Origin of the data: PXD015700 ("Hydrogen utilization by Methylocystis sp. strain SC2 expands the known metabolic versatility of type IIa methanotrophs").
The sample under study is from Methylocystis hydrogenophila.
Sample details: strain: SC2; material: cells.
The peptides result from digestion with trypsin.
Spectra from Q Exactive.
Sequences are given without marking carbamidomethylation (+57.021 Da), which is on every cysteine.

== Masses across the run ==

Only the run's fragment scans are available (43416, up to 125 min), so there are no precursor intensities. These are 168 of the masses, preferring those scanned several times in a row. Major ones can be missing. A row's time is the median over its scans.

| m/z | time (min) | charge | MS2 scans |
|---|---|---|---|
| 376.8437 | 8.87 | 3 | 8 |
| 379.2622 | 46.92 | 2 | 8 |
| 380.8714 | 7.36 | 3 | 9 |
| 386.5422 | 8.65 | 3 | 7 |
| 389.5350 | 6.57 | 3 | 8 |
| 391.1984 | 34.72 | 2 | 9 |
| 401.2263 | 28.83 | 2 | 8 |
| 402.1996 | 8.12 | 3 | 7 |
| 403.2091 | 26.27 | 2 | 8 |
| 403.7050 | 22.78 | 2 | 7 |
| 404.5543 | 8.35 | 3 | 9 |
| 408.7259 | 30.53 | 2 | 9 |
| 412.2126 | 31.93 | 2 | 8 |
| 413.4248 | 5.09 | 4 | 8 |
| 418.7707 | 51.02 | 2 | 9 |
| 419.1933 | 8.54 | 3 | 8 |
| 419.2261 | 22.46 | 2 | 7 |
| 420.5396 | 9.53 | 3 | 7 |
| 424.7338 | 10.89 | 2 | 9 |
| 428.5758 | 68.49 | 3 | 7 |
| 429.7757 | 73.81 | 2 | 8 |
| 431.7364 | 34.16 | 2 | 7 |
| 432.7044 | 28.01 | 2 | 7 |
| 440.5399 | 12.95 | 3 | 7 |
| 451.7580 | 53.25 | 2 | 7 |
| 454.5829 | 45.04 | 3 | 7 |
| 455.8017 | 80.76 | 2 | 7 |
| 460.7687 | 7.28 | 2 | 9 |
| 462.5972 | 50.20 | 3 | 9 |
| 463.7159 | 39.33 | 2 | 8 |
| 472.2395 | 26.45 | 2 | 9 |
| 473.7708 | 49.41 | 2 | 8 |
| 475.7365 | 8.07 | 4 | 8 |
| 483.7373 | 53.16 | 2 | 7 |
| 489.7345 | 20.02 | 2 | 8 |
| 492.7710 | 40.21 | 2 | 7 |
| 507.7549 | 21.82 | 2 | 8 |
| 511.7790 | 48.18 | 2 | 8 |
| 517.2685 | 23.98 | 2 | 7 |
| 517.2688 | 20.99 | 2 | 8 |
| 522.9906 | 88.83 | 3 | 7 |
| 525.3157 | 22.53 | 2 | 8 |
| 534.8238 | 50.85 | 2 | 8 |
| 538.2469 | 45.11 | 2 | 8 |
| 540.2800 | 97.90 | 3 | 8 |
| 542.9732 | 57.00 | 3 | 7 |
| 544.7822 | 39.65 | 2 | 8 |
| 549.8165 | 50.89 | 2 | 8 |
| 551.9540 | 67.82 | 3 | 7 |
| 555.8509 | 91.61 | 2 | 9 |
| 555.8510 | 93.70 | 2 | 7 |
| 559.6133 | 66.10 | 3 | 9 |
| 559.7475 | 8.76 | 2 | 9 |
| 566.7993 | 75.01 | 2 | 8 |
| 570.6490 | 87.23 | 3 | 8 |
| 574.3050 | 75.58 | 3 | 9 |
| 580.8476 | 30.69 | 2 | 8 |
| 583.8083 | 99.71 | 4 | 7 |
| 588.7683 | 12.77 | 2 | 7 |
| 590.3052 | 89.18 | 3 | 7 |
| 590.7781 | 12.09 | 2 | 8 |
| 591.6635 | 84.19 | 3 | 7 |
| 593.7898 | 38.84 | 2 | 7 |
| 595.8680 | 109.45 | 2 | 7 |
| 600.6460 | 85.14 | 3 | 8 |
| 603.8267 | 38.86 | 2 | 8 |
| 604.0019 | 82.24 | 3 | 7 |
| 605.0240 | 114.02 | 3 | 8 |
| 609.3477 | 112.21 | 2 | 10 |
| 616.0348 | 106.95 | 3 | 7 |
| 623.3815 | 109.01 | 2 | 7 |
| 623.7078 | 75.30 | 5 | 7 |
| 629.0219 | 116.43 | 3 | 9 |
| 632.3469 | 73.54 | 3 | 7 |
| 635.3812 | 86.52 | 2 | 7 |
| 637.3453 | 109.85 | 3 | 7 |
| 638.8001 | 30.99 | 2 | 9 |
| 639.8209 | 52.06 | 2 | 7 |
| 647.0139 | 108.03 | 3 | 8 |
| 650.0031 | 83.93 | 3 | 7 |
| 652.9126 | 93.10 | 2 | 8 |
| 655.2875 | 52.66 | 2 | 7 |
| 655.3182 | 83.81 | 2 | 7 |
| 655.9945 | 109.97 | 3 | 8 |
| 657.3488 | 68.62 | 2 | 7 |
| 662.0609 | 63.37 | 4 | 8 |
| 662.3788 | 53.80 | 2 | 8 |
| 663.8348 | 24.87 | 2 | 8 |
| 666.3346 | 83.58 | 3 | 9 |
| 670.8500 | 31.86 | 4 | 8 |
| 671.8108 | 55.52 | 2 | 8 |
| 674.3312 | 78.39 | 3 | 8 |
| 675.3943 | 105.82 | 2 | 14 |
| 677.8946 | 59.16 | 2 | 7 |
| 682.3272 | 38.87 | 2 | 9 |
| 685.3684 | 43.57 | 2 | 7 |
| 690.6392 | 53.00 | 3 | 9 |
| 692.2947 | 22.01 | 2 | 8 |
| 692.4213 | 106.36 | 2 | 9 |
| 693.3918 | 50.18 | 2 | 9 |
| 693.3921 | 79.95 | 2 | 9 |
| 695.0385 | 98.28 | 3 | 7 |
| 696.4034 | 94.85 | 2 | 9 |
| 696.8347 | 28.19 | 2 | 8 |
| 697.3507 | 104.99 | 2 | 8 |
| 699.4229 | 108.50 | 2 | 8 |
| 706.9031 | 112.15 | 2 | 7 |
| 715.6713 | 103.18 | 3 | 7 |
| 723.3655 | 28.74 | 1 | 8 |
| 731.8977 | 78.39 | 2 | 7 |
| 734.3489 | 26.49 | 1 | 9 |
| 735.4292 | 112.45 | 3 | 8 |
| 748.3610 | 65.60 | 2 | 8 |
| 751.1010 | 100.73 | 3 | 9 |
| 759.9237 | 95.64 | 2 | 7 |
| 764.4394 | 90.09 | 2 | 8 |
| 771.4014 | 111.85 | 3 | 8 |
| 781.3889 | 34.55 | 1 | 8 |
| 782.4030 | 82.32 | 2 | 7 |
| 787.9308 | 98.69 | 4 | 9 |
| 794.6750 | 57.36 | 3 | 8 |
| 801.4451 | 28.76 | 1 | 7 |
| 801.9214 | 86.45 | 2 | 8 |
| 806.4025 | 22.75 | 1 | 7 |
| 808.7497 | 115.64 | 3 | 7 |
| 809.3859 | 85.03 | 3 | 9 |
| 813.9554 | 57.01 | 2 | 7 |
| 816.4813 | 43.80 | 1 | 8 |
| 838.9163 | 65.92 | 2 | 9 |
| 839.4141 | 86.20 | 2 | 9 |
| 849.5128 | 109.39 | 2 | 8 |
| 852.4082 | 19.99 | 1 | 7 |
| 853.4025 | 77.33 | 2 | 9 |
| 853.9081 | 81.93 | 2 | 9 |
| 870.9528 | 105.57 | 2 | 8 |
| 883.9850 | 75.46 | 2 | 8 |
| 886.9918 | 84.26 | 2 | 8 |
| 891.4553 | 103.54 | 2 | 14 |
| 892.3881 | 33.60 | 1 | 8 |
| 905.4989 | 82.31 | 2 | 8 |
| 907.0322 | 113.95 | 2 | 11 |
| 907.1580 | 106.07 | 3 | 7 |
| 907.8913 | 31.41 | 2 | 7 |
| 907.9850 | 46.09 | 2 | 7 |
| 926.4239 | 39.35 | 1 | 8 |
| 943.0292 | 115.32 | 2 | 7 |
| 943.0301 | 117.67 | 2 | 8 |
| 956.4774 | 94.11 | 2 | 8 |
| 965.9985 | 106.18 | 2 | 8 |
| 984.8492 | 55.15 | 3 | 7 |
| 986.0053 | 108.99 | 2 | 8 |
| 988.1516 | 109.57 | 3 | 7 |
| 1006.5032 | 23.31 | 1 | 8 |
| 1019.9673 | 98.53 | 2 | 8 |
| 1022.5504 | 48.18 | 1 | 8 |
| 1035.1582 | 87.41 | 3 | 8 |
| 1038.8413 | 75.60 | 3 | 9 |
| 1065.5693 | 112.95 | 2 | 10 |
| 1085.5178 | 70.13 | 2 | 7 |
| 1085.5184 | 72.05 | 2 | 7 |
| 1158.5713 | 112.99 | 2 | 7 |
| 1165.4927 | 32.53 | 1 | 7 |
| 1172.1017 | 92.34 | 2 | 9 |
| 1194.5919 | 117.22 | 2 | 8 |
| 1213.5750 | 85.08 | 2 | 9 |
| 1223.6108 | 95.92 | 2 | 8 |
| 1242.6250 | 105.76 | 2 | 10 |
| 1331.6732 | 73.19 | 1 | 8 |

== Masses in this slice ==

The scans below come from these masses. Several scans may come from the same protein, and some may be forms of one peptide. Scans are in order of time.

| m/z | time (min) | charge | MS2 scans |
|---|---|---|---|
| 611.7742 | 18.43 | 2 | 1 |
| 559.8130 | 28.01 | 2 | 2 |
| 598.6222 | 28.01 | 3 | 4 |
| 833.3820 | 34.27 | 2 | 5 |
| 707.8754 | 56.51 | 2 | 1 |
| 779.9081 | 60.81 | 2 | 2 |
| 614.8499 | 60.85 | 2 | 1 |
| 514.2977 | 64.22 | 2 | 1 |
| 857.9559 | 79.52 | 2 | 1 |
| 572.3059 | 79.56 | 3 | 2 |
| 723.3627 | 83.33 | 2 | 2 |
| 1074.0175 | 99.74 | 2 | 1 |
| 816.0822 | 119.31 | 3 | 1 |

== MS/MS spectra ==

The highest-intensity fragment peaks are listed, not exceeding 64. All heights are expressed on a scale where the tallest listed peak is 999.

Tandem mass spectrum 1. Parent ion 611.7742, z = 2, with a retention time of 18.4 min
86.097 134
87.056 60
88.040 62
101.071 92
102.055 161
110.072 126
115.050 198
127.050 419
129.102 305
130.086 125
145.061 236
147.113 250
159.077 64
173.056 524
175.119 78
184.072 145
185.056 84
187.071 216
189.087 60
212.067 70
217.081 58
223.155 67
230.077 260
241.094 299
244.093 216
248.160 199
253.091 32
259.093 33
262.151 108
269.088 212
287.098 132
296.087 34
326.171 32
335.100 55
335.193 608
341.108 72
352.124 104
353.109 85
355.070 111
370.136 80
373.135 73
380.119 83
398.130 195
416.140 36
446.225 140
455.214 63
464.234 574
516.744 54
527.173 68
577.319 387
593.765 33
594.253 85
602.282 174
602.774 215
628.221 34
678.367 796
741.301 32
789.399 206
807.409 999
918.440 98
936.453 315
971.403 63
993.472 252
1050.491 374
Possible sequences:
1) GDGGEETIESTK [99%]
From: DUF748 domain-containing protein (F7D13_03905, A0ABX6EF62, Methylocystis rosea)
Fragment ions: y1 (147.113), y2 (248.160), y3 (335.193), y4 (464.234), y5 (577.319), y6 (678.367), y7 (807.409), y8 (936.453), y9 (993.472), y10 (1050.491), b2 (173.056), b3 (230.077), b4 (287.098), b5 (416.140), y1-H2O (129.102), y1-NH3 (130.086), y4-H2O (446.225), y7-H2O (789.399), y8-H2O (918.440), y10-H2O 2+ (516.744), b3-H2O (212.067), b4-H2O (269.088), b5-H2O (398.130), b6-H2O (527.173), b7-H2O (628.221), b8-H2O (741.301), a2 (145.061), prec-H2O 2+ (602.774), internal GG-CO (87.056), internal GG (115.050), internal GE-CO (159.077), internal GE (187.071), internal ST (189.087), internal ES (217.081), internal GGE (244.093), internal EE (259.093), internal GGEE (373.135), imm L/I (86.097), imm D (88.040), imm E (102.055)

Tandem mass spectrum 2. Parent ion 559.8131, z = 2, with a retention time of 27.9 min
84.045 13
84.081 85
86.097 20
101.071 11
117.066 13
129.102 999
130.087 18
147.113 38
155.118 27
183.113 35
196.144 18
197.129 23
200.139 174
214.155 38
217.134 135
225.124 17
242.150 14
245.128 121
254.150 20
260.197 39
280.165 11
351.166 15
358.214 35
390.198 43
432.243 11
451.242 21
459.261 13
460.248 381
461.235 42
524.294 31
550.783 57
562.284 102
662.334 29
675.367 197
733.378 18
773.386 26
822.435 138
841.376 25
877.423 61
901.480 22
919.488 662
Possible sequences:
1) AKPFLTAGGEK [99%]
From: CvpA family protein (F7D13_02785, A0ABX6EE69, Methylocystis rosea)
Fragment ions: y1 (147.113), y4 (390.198), y5 (461.235), y6 (562.284), y7 (675.367), y8 (822.435), y9 (919.488), y9 2+ (460.248), y10 2+ (524.294), b2 (200.139), y1-H2O (129.102), y1-NH3 (130.087), y9-H2O (901.480), y9-H2O 2+ (451.242), b2-NH3 (183.113), b3-NH3 (280.165), internal PF-CO (217.134), internal PF (245.128), internal PFL (358.214), internal PFLT (459.261), imm E-H2O (84.045), imm K-NH3 (84.081), imm L/I (86.097)

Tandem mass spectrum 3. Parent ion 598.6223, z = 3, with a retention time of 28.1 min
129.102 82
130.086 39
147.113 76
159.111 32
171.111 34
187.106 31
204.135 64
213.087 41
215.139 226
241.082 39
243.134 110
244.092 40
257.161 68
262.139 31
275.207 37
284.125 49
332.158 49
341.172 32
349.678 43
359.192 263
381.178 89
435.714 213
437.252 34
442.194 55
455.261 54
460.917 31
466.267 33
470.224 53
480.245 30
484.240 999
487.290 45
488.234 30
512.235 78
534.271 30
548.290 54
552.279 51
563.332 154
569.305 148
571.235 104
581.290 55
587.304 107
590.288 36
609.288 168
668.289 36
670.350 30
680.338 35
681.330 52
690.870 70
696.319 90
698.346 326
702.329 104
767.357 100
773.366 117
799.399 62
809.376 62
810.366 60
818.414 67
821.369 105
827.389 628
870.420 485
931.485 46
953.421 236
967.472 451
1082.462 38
Possible sequences:
1) KGAPTNEEPPADVEPDK [99%]
From: CvpA family protein (F7D13_02785, A0ABX6EE69, Methylocystis rosea)
Fragment ions: y1 (147.113), y2 (262.139), y3 (359.192), y4 (488.234), y5 (587.304), y6 (702.329), y7 (773.366), y8 (870.420), y8 2+ (435.714), y9 (967.472), y9 2+ (484.240), b3 (257.161), b5 (455.261), b6 (569.305), b7 (698.346), b7 2+ (349.678), b8 (827.389), y1-H2O (129.102), y1-NH3 (130.086), y4-H2O (470.224), b5-H2O (437.252), b6-NH3 (552.279), b7-H2O (680.338), b8-H2O (809.376), b8-NH3 (810.366), a7 (670.350), a8 (799.399), internal PD (213.087), internal NE (244.092), internal PAD (284.125), internal PPAD (381.178), internal PTNE (442.194), internal PPADV (480.245), internal PADVE (512.235), internal PTNEE (571.235), internal PPADVE (609.288), internal PTNEEP (668.289)

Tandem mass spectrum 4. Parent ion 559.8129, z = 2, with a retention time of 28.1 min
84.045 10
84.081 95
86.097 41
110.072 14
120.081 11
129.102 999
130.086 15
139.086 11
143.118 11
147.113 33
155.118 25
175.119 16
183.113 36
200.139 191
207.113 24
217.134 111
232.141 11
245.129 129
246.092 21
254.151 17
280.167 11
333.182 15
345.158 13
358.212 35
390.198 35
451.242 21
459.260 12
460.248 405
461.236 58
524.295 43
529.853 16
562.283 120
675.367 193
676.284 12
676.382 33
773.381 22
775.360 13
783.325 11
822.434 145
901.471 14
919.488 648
Same precursor as scan 2 and at about the same time. Shared peaks include scan 2's y4, y5, y6, y7, y8, y9, y9 2+ and y10 2+.
Possible sequences:
1) AKPFLTAGGEK [99%]
From: CvpA family protein (F7D13_02785, A0ABX6EE69, Methylocystis rosea)
Fragment ions: y1 (147.113), y4 (390.198), y5 (461.236), y6 (562.283), y7 (675.367), y8 (822.434), y9 (919.488), y9 2+ (460.248), y10 2+ (524.295), b2 (200.139), y1-H2O (129.102), y1-NH3 (130.086), y9-H2O (901.471), y9-H2O 2+ (451.242), b2-NH3 (183.113), b3-NH3 (280.167), internal PF-CO (217.134), internal PF (245.129), internal PFL (358.212), internal PFLT (459.260), imm E-H2O (84.045), imm K-NH3 (84.081), imm L/I (86.097), imm F (120.081)

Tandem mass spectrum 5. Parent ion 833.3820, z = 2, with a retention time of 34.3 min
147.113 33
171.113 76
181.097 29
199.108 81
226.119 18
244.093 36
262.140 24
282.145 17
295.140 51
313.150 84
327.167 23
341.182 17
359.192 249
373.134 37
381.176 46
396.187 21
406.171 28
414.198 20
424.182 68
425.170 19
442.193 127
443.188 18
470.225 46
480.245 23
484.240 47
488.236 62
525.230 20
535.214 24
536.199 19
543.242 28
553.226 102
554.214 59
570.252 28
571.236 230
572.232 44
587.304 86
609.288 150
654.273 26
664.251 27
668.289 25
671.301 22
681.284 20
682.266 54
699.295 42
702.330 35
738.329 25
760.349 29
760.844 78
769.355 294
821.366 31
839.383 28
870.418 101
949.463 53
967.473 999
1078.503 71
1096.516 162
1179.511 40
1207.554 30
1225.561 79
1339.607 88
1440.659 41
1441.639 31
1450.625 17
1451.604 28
Compared with scan 3, this peptide measures about 128.10 Da lighter. Recurring here: scan 3's y2, y3, y4, y5, y6, y8, y9 and y9 2+. Shifted by that mass: scan 3's b5 to 327.167 (b4 here), b7 to 570.252 (b6 here), b8 to 699.295 (b7 here).
Possible sequences:
1) GAPTNEEPPADVEPDK [99%]
From: CvpA family protein (F7D13_02785, A0ABX6EE69, Methylocystis rosea)
Fragment ions: y1 (147.113), y2 (262.140), y3 (359.192), y4 (488.236), y5 (587.304), y6 (702.330), y8 (870.418), y9 (967.473), y9 2+ (484.240), y10 (1096.516), y11 (1225.561), y12 (1339.607), y13 (1440.659), y14 2+ (769.355), b3 (226.119), b4 (327.167), b6 (570.252), b7 (699.295), y3-H2O (341.182), y4-H2O (470.225), y9-H2O (949.463), y10-H2O (1078.503), y11-H2O (1207.554), y14-H2O 2+ (760.349), y14-NH3 2+ (760.844), b5-NH3 (424.182), b6-NH3 (553.226), b7-H2O (681.284), b7-NH3 (682.266), a7 (671.301), internal PT-CO (171.113), internal PT-H2O (181.097), internal PT (199.108), internal NE (244.093), internal PTN-H2O (295.140), internal PTN (313.150), internal NEE (373.134), internal PPAD (381.176), internal PTNE (442.193), internal PPADV (480.245), internal PTNEE (571.236), internal PPADVE (609.288), internal PTNEEP (668.289)

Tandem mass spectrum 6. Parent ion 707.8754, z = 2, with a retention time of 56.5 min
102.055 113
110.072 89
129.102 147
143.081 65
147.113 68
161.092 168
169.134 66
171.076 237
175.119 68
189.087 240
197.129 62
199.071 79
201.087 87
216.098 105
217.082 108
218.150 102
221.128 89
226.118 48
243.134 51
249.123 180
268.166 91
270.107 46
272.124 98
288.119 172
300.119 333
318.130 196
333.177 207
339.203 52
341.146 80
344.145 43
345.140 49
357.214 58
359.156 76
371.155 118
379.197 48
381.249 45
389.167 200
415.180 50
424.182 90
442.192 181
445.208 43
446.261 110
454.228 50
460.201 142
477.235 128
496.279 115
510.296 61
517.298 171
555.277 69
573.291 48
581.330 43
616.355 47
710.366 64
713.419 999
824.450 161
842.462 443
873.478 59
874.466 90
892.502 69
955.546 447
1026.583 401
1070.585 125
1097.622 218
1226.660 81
Possible sequences:
1) TSEAALEPVAIDAK [99%]
From: DUF748 domain-containing protein (F7D13_03905, A0ABX6EF62, Methylocystis rosea)
Fragment ions: y1 (147.113), y2 (218.150), y3 (333.177), y4 (446.261), y5 (517.298), y7 (713.419), y7 2+ (357.214), y8 (842.462), y9 (955.546), y10 (1026.583), y11 (1097.622), y12 (1226.660), b2 (189.087), b3 (318.130), b4 (389.167), b5 (460.201), b6 (573.291), y1-H2O (129.102), y8-H2O (824.450), b2-H2O (171.076), b3-H2O (300.119), b4-H2O (371.155), b5-H2O (442.192), b6-H2O (555.277), a2 (161.092), internal AA (143.081), internal PV-CO (169.134), internal PV (197.129), internal SE-H2O (199.071), internal EA (201.087), internal SE (217.082), internal LE (243.134), internal PVA (268.166), internal SEA-H2O (270.107), internal EAA (272.124), internal SEA (288.119), internal SEAA (359.156), internal PVAI (381.249), internal PVAID (496.279), imm E (102.055)

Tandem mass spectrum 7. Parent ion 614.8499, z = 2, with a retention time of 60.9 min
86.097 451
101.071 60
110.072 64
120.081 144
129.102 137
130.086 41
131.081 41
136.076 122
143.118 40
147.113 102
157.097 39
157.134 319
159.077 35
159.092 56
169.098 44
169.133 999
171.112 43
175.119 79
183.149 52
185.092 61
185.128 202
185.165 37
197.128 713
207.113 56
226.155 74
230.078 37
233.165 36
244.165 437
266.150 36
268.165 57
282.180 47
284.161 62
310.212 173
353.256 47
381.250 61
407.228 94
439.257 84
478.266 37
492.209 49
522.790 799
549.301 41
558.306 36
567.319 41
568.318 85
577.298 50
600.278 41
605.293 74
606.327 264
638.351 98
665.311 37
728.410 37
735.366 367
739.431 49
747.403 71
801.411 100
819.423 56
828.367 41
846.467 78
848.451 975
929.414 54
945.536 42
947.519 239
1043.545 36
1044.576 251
Possible sequences:
1) LAPVLEGAAYPK [99%]
From: DUF748 domain-containing protein (F7D13_03905, A0ABX6EF62, Methylocystis rosea)
Fragment ions: y1 (147.113), y2 (244.165), y3 (407.228), y4 (478.266), y5 (549.301), y6 (606.327), y7 (735.366), y8 (848.451), y9 (947.519), y10 (1044.576), y10 2+ (522.790), y11 2+ (558.306), b2 (185.128), b3 (282.180), b4 (381.250), y1-H2O (129.102), y1-NH3 (130.086), y2-H2O (226.155), a2 (157.134), a4 (353.256), internal AP (169.098), internal PV-CO (169.133), internal PV (197.128), internal APV (268.165), internal PVL (310.212), internal PVLE (439.257), imm L/I (86.097), imm Y (136.076)

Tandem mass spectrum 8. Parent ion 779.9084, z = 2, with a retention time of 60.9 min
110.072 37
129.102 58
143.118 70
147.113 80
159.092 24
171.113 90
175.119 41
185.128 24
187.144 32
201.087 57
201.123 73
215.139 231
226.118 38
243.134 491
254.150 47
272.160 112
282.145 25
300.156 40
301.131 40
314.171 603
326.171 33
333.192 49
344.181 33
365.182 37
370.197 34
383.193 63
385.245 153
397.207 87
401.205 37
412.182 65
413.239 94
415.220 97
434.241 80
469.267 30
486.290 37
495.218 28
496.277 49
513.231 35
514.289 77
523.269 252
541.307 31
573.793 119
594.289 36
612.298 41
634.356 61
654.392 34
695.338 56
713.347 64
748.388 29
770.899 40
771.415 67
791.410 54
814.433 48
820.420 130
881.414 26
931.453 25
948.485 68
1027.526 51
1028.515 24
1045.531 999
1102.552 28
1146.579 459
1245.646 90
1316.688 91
Possible sequences: none found

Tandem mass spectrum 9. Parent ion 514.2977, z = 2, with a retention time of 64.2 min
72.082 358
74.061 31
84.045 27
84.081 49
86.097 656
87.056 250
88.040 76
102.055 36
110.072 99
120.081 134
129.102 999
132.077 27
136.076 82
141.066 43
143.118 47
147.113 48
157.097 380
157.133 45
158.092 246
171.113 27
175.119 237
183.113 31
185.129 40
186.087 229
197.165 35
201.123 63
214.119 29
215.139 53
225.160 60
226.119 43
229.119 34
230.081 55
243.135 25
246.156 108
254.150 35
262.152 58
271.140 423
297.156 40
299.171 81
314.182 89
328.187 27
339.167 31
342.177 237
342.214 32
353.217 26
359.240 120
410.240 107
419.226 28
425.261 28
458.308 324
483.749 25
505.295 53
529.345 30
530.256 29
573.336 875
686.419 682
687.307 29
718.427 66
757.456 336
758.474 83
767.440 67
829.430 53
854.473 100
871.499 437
Possible sequences:
1) GVNAIDVLAR [99%]
From: DUF748 domain-containing protein (F7D13_03905, A0ABX6EF62, Methylocystis rosea)
Fragment ions: y1 (175.119), y2 (246.156), y3 (359.240), y4 (458.308), y5 (573.336), y6 (686.419), y7 (757.456), y8 (871.499), b2 (157.097), b3 (271.140), b4 (342.177), y1-NH3 (158.092), y3-NH3 (342.214), y8-NH3 (854.473), a2 (129.102), a4 (314.182), prec-H2O 2+ (505.295), internal AI-CO (157.133), internal AI (185.129), internal NA (186.087), internal ID-CO (201.123), internal VN (214.119), internal ID (229.119), internal NAI (299.171), internal IDV (328.187), imm V (72.082), imm L/I (86.097), imm N (87.056), imm D (88.040)

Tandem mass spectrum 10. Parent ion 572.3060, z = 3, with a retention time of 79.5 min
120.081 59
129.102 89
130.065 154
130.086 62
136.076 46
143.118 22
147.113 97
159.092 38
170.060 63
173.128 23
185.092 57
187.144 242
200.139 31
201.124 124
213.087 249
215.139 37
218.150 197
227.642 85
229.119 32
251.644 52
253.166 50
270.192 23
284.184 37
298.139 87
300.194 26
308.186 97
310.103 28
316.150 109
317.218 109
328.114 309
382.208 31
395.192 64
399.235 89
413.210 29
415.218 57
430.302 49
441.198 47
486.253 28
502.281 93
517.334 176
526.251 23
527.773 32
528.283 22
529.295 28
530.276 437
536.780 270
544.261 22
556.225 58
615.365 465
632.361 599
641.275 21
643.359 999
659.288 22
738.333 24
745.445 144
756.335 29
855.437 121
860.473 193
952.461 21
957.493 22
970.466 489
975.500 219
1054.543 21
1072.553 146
Possible sequences:
1) LREMLPDDIDSLVAK [99%]
From: CvpA family protein (F7D13_02785, A0ABX6EE69, Methylocystis rosea)
Fragment ions: y1 (147.113), y2 (218.150), y3 (317.218), y4 (430.302), y5 (517.334), y6 (632.361), y7 (745.445), y8 (860.473), y9 (975.500), y10 (1072.553), y10 2+ (536.780), b2 (270.192), b3 (399.235), b4 (530.276), b5 (643.359), b7 (855.437), b8 (970.466), y1-H2O (129.102), y1-NH3 (130.086), y2-H2O (200.139), y2-NH3 (201.124), y3-NH3 (300.194), y9-H2O (957.493), y10-H2O (1054.543), y10-H2O 2+ (527.773), b2-NH3 (253.166), b3-NH3 (382.208), b8-H2O (952.461), a4 (502.281), a5 (615.365), internal PD-CO (185.092), internal PD (213.087), internal DI (229.119), internal IDS-H2O (298.139), internal IDS (316.150), internal PDD (328.114), internal DSLV (415.218), internal LPDD (441.198), internal PDDID (556.225)

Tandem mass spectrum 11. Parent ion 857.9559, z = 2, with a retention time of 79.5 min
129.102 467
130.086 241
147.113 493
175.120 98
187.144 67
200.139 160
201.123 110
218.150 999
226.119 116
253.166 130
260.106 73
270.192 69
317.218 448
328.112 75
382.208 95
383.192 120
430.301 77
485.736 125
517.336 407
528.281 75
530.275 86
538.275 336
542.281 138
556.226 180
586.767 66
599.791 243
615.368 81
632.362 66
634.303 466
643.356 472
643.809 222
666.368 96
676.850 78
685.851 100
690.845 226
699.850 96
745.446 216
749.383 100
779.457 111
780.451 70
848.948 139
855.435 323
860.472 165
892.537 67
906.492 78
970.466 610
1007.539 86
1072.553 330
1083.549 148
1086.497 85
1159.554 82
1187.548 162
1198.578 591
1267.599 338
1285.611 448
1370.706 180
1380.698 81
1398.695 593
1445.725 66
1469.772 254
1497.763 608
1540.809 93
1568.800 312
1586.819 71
The same neutral mass as scan 10, at another charge and at about the same time. Recurring here: that scan's y2, y3, y4, y5, y6, y7, y8 and y10.
Possible sequences:
1) LREMLPDDIDSLVAK [99%]
From: CvpA family protein (F7D13_02785, A0ABX6EE69, Methylocystis rosea)
Fragment ions: y1 (147.113), y2 (218.150), y3 (317.218), y4 (430.301), y5 (517.336), y6 (632.362), y7 (745.446), y8 (860.472), y10 (1072.553), y13 (1445.725), b2 (270.192), b4 (530.275), b5 (643.356), b7 (855.435), b8 (970.466), b8 2+ (485.736), b9 (1083.549), b9 2+ (542.281), b10 (1198.578), b10 2+ (599.791), b11 (1285.611), b12 (1398.695), b12 2+ (699.850), b13 (1497.763), b13 2+ (749.383), b14 (1568.800), y1-H2O (129.102), y1-NH3 (130.086), y2-H2O (200.139), y2-NH3 (201.123), b2-NH3 (253.166), b3-NH3 (382.208), b11-H2O (1267.599), b11-H2O 2+ (634.303), b12-H2O 2+ (690.845), a5 (615.368), a12 (1370.706), a13 (1469.772), a14 (1540.809), prec-H2O 2+ (848.948), internal PDD (328.112), internal PDDID (556.226)

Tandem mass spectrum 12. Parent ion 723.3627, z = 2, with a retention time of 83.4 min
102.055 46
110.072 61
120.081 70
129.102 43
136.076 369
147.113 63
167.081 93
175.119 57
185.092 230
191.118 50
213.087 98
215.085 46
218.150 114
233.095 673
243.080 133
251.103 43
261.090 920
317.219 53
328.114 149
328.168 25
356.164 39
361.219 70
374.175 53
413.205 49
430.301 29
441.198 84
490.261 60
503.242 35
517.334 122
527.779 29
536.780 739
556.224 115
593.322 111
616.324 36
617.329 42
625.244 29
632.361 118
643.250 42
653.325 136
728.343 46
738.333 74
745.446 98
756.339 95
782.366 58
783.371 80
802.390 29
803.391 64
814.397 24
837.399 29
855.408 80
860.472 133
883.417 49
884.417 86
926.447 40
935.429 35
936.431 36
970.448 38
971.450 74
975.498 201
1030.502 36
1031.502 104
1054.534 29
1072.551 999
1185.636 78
Relative to scan 10, this peptide measures about 269.19 Da lighter. The peaks in common include that scan's y4, y5, y6, y7, y8, y9, y10 and y10 2+. Shifted by that mass: scan 10's b4 to 261.090 (b2 here), b5 to 374.175 (b3 here).
Possible sequences:
1) EMLPDDIDSLVAK [99%]
From: CvpA family protein (F7D13_02785, A0ABX6EE69, Methylocystis rosea)
Fragment ions: y1 (147.113), y2 (218.150), y3 (317.219), y4 (430.301), y5 (517.334), y6 (632.361), y7 (745.446), y8 (860.472), y9 (975.498), y10 (1072.551), y10 2+ (536.780), y11 (1185.636), y11 2+ (593.322), b2 (261.090), b3 (374.175), y1-H2O (129.102), y10-H2O (1054.534), y10-H2O 2+ (527.779), b2-H2O (243.080), b3-H2O (356.164), a1 (102.055), a2 (233.095), internal PD-CO (185.092), internal PD (213.087), internal PDD (328.114), internal LPDD (441.198), internal PDDID (556.224)

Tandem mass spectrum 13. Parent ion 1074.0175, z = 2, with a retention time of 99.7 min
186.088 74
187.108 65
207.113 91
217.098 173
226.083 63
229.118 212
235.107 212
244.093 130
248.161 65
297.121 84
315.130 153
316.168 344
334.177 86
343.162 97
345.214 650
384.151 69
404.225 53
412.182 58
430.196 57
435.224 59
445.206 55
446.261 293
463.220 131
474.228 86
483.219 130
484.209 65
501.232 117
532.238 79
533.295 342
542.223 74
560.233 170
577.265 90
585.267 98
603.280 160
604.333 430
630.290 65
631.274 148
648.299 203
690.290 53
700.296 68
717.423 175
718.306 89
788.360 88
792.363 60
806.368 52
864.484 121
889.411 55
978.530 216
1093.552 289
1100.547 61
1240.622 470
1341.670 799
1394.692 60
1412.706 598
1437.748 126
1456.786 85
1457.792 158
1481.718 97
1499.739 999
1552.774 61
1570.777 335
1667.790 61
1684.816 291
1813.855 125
Possible sequences: unidentified

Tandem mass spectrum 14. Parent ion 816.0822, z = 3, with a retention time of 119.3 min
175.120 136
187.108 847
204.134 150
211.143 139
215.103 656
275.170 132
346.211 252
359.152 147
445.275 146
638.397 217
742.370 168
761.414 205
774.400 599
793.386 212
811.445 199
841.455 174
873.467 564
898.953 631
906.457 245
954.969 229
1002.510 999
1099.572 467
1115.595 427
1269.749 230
Possible sequences:
1) DVLDALQSFEAAAIEVDDVVAAGK [90%]
From: a variant or close relative of DUF748 domain-containing protein (F7D13_03905, A0ABX6EF62, Methylocystis rosea)
Fragment ions: y2 (204.134), y3 (275.170), y4 (346.211), y5 (445.275), y8 (774.400), y9 (873.467), y10 (1002.510), y11 (1115.595), b2 (215.103), a2 (187.108)

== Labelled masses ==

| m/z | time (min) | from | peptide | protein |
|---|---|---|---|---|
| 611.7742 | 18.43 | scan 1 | GDGGEETIESTK | DUF748 domain-containing protein (A0ABX6EF62) |
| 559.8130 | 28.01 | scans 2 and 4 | AKPFLTAGGEK | CvpA family protein (A0ABX6EE69) |
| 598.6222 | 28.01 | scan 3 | KGAPTNEEPPADVEPDK | CvpA family protein (A0ABX6EE69) |
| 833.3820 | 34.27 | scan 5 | GAPTNEEPPADVEPDK | CvpA family protein (A0ABX6EE69) |
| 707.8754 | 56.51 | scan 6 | TSEAALEPVAIDAK | DUF748 domain-containing protein (A0ABX6EF62) |
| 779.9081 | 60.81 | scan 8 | no label | - |
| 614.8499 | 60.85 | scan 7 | LAPVLEGAAYPK | DUF748 domain-containing protein (A0ABX6EF62) |
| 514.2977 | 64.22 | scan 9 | GVNAIDVLAR | DUF748 domain-containing protein (A0ABX6EF62) |
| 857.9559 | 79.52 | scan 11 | LREMLPDDIDSLVAK | CvpA family protein (A0ABX6EE69) |
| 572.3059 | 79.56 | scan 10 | LREMLPDDIDSLVAK | CvpA family protein (A0ABX6EE69) |
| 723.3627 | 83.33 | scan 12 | EMLPDDIDSLVAK | CvpA family protein (A0ABX6EE69) |
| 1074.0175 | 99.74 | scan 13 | no label | - |
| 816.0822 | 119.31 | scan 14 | DVLDALQSFEAAAIEVDDVVAAGK | a variant or close relative of DUF748 domain-containing protein (A0ABX6EF62) |

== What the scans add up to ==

- Scans 1, 6, 7, 9 and 14: 5 peptides of DUF748 domain-containing protein (F7D13_03905, A0ABX6EF62, Methylocystis rosea) or of its close relatives.
- Scans 2, 3, 4, 5, 10, 11 and 12: 5 peptides of CvpA family protein (F7D13_02785, A0ABX6EE69, Methylocystis rosea). These scans cover residues 140-165 and 170-186 of its 211 residues.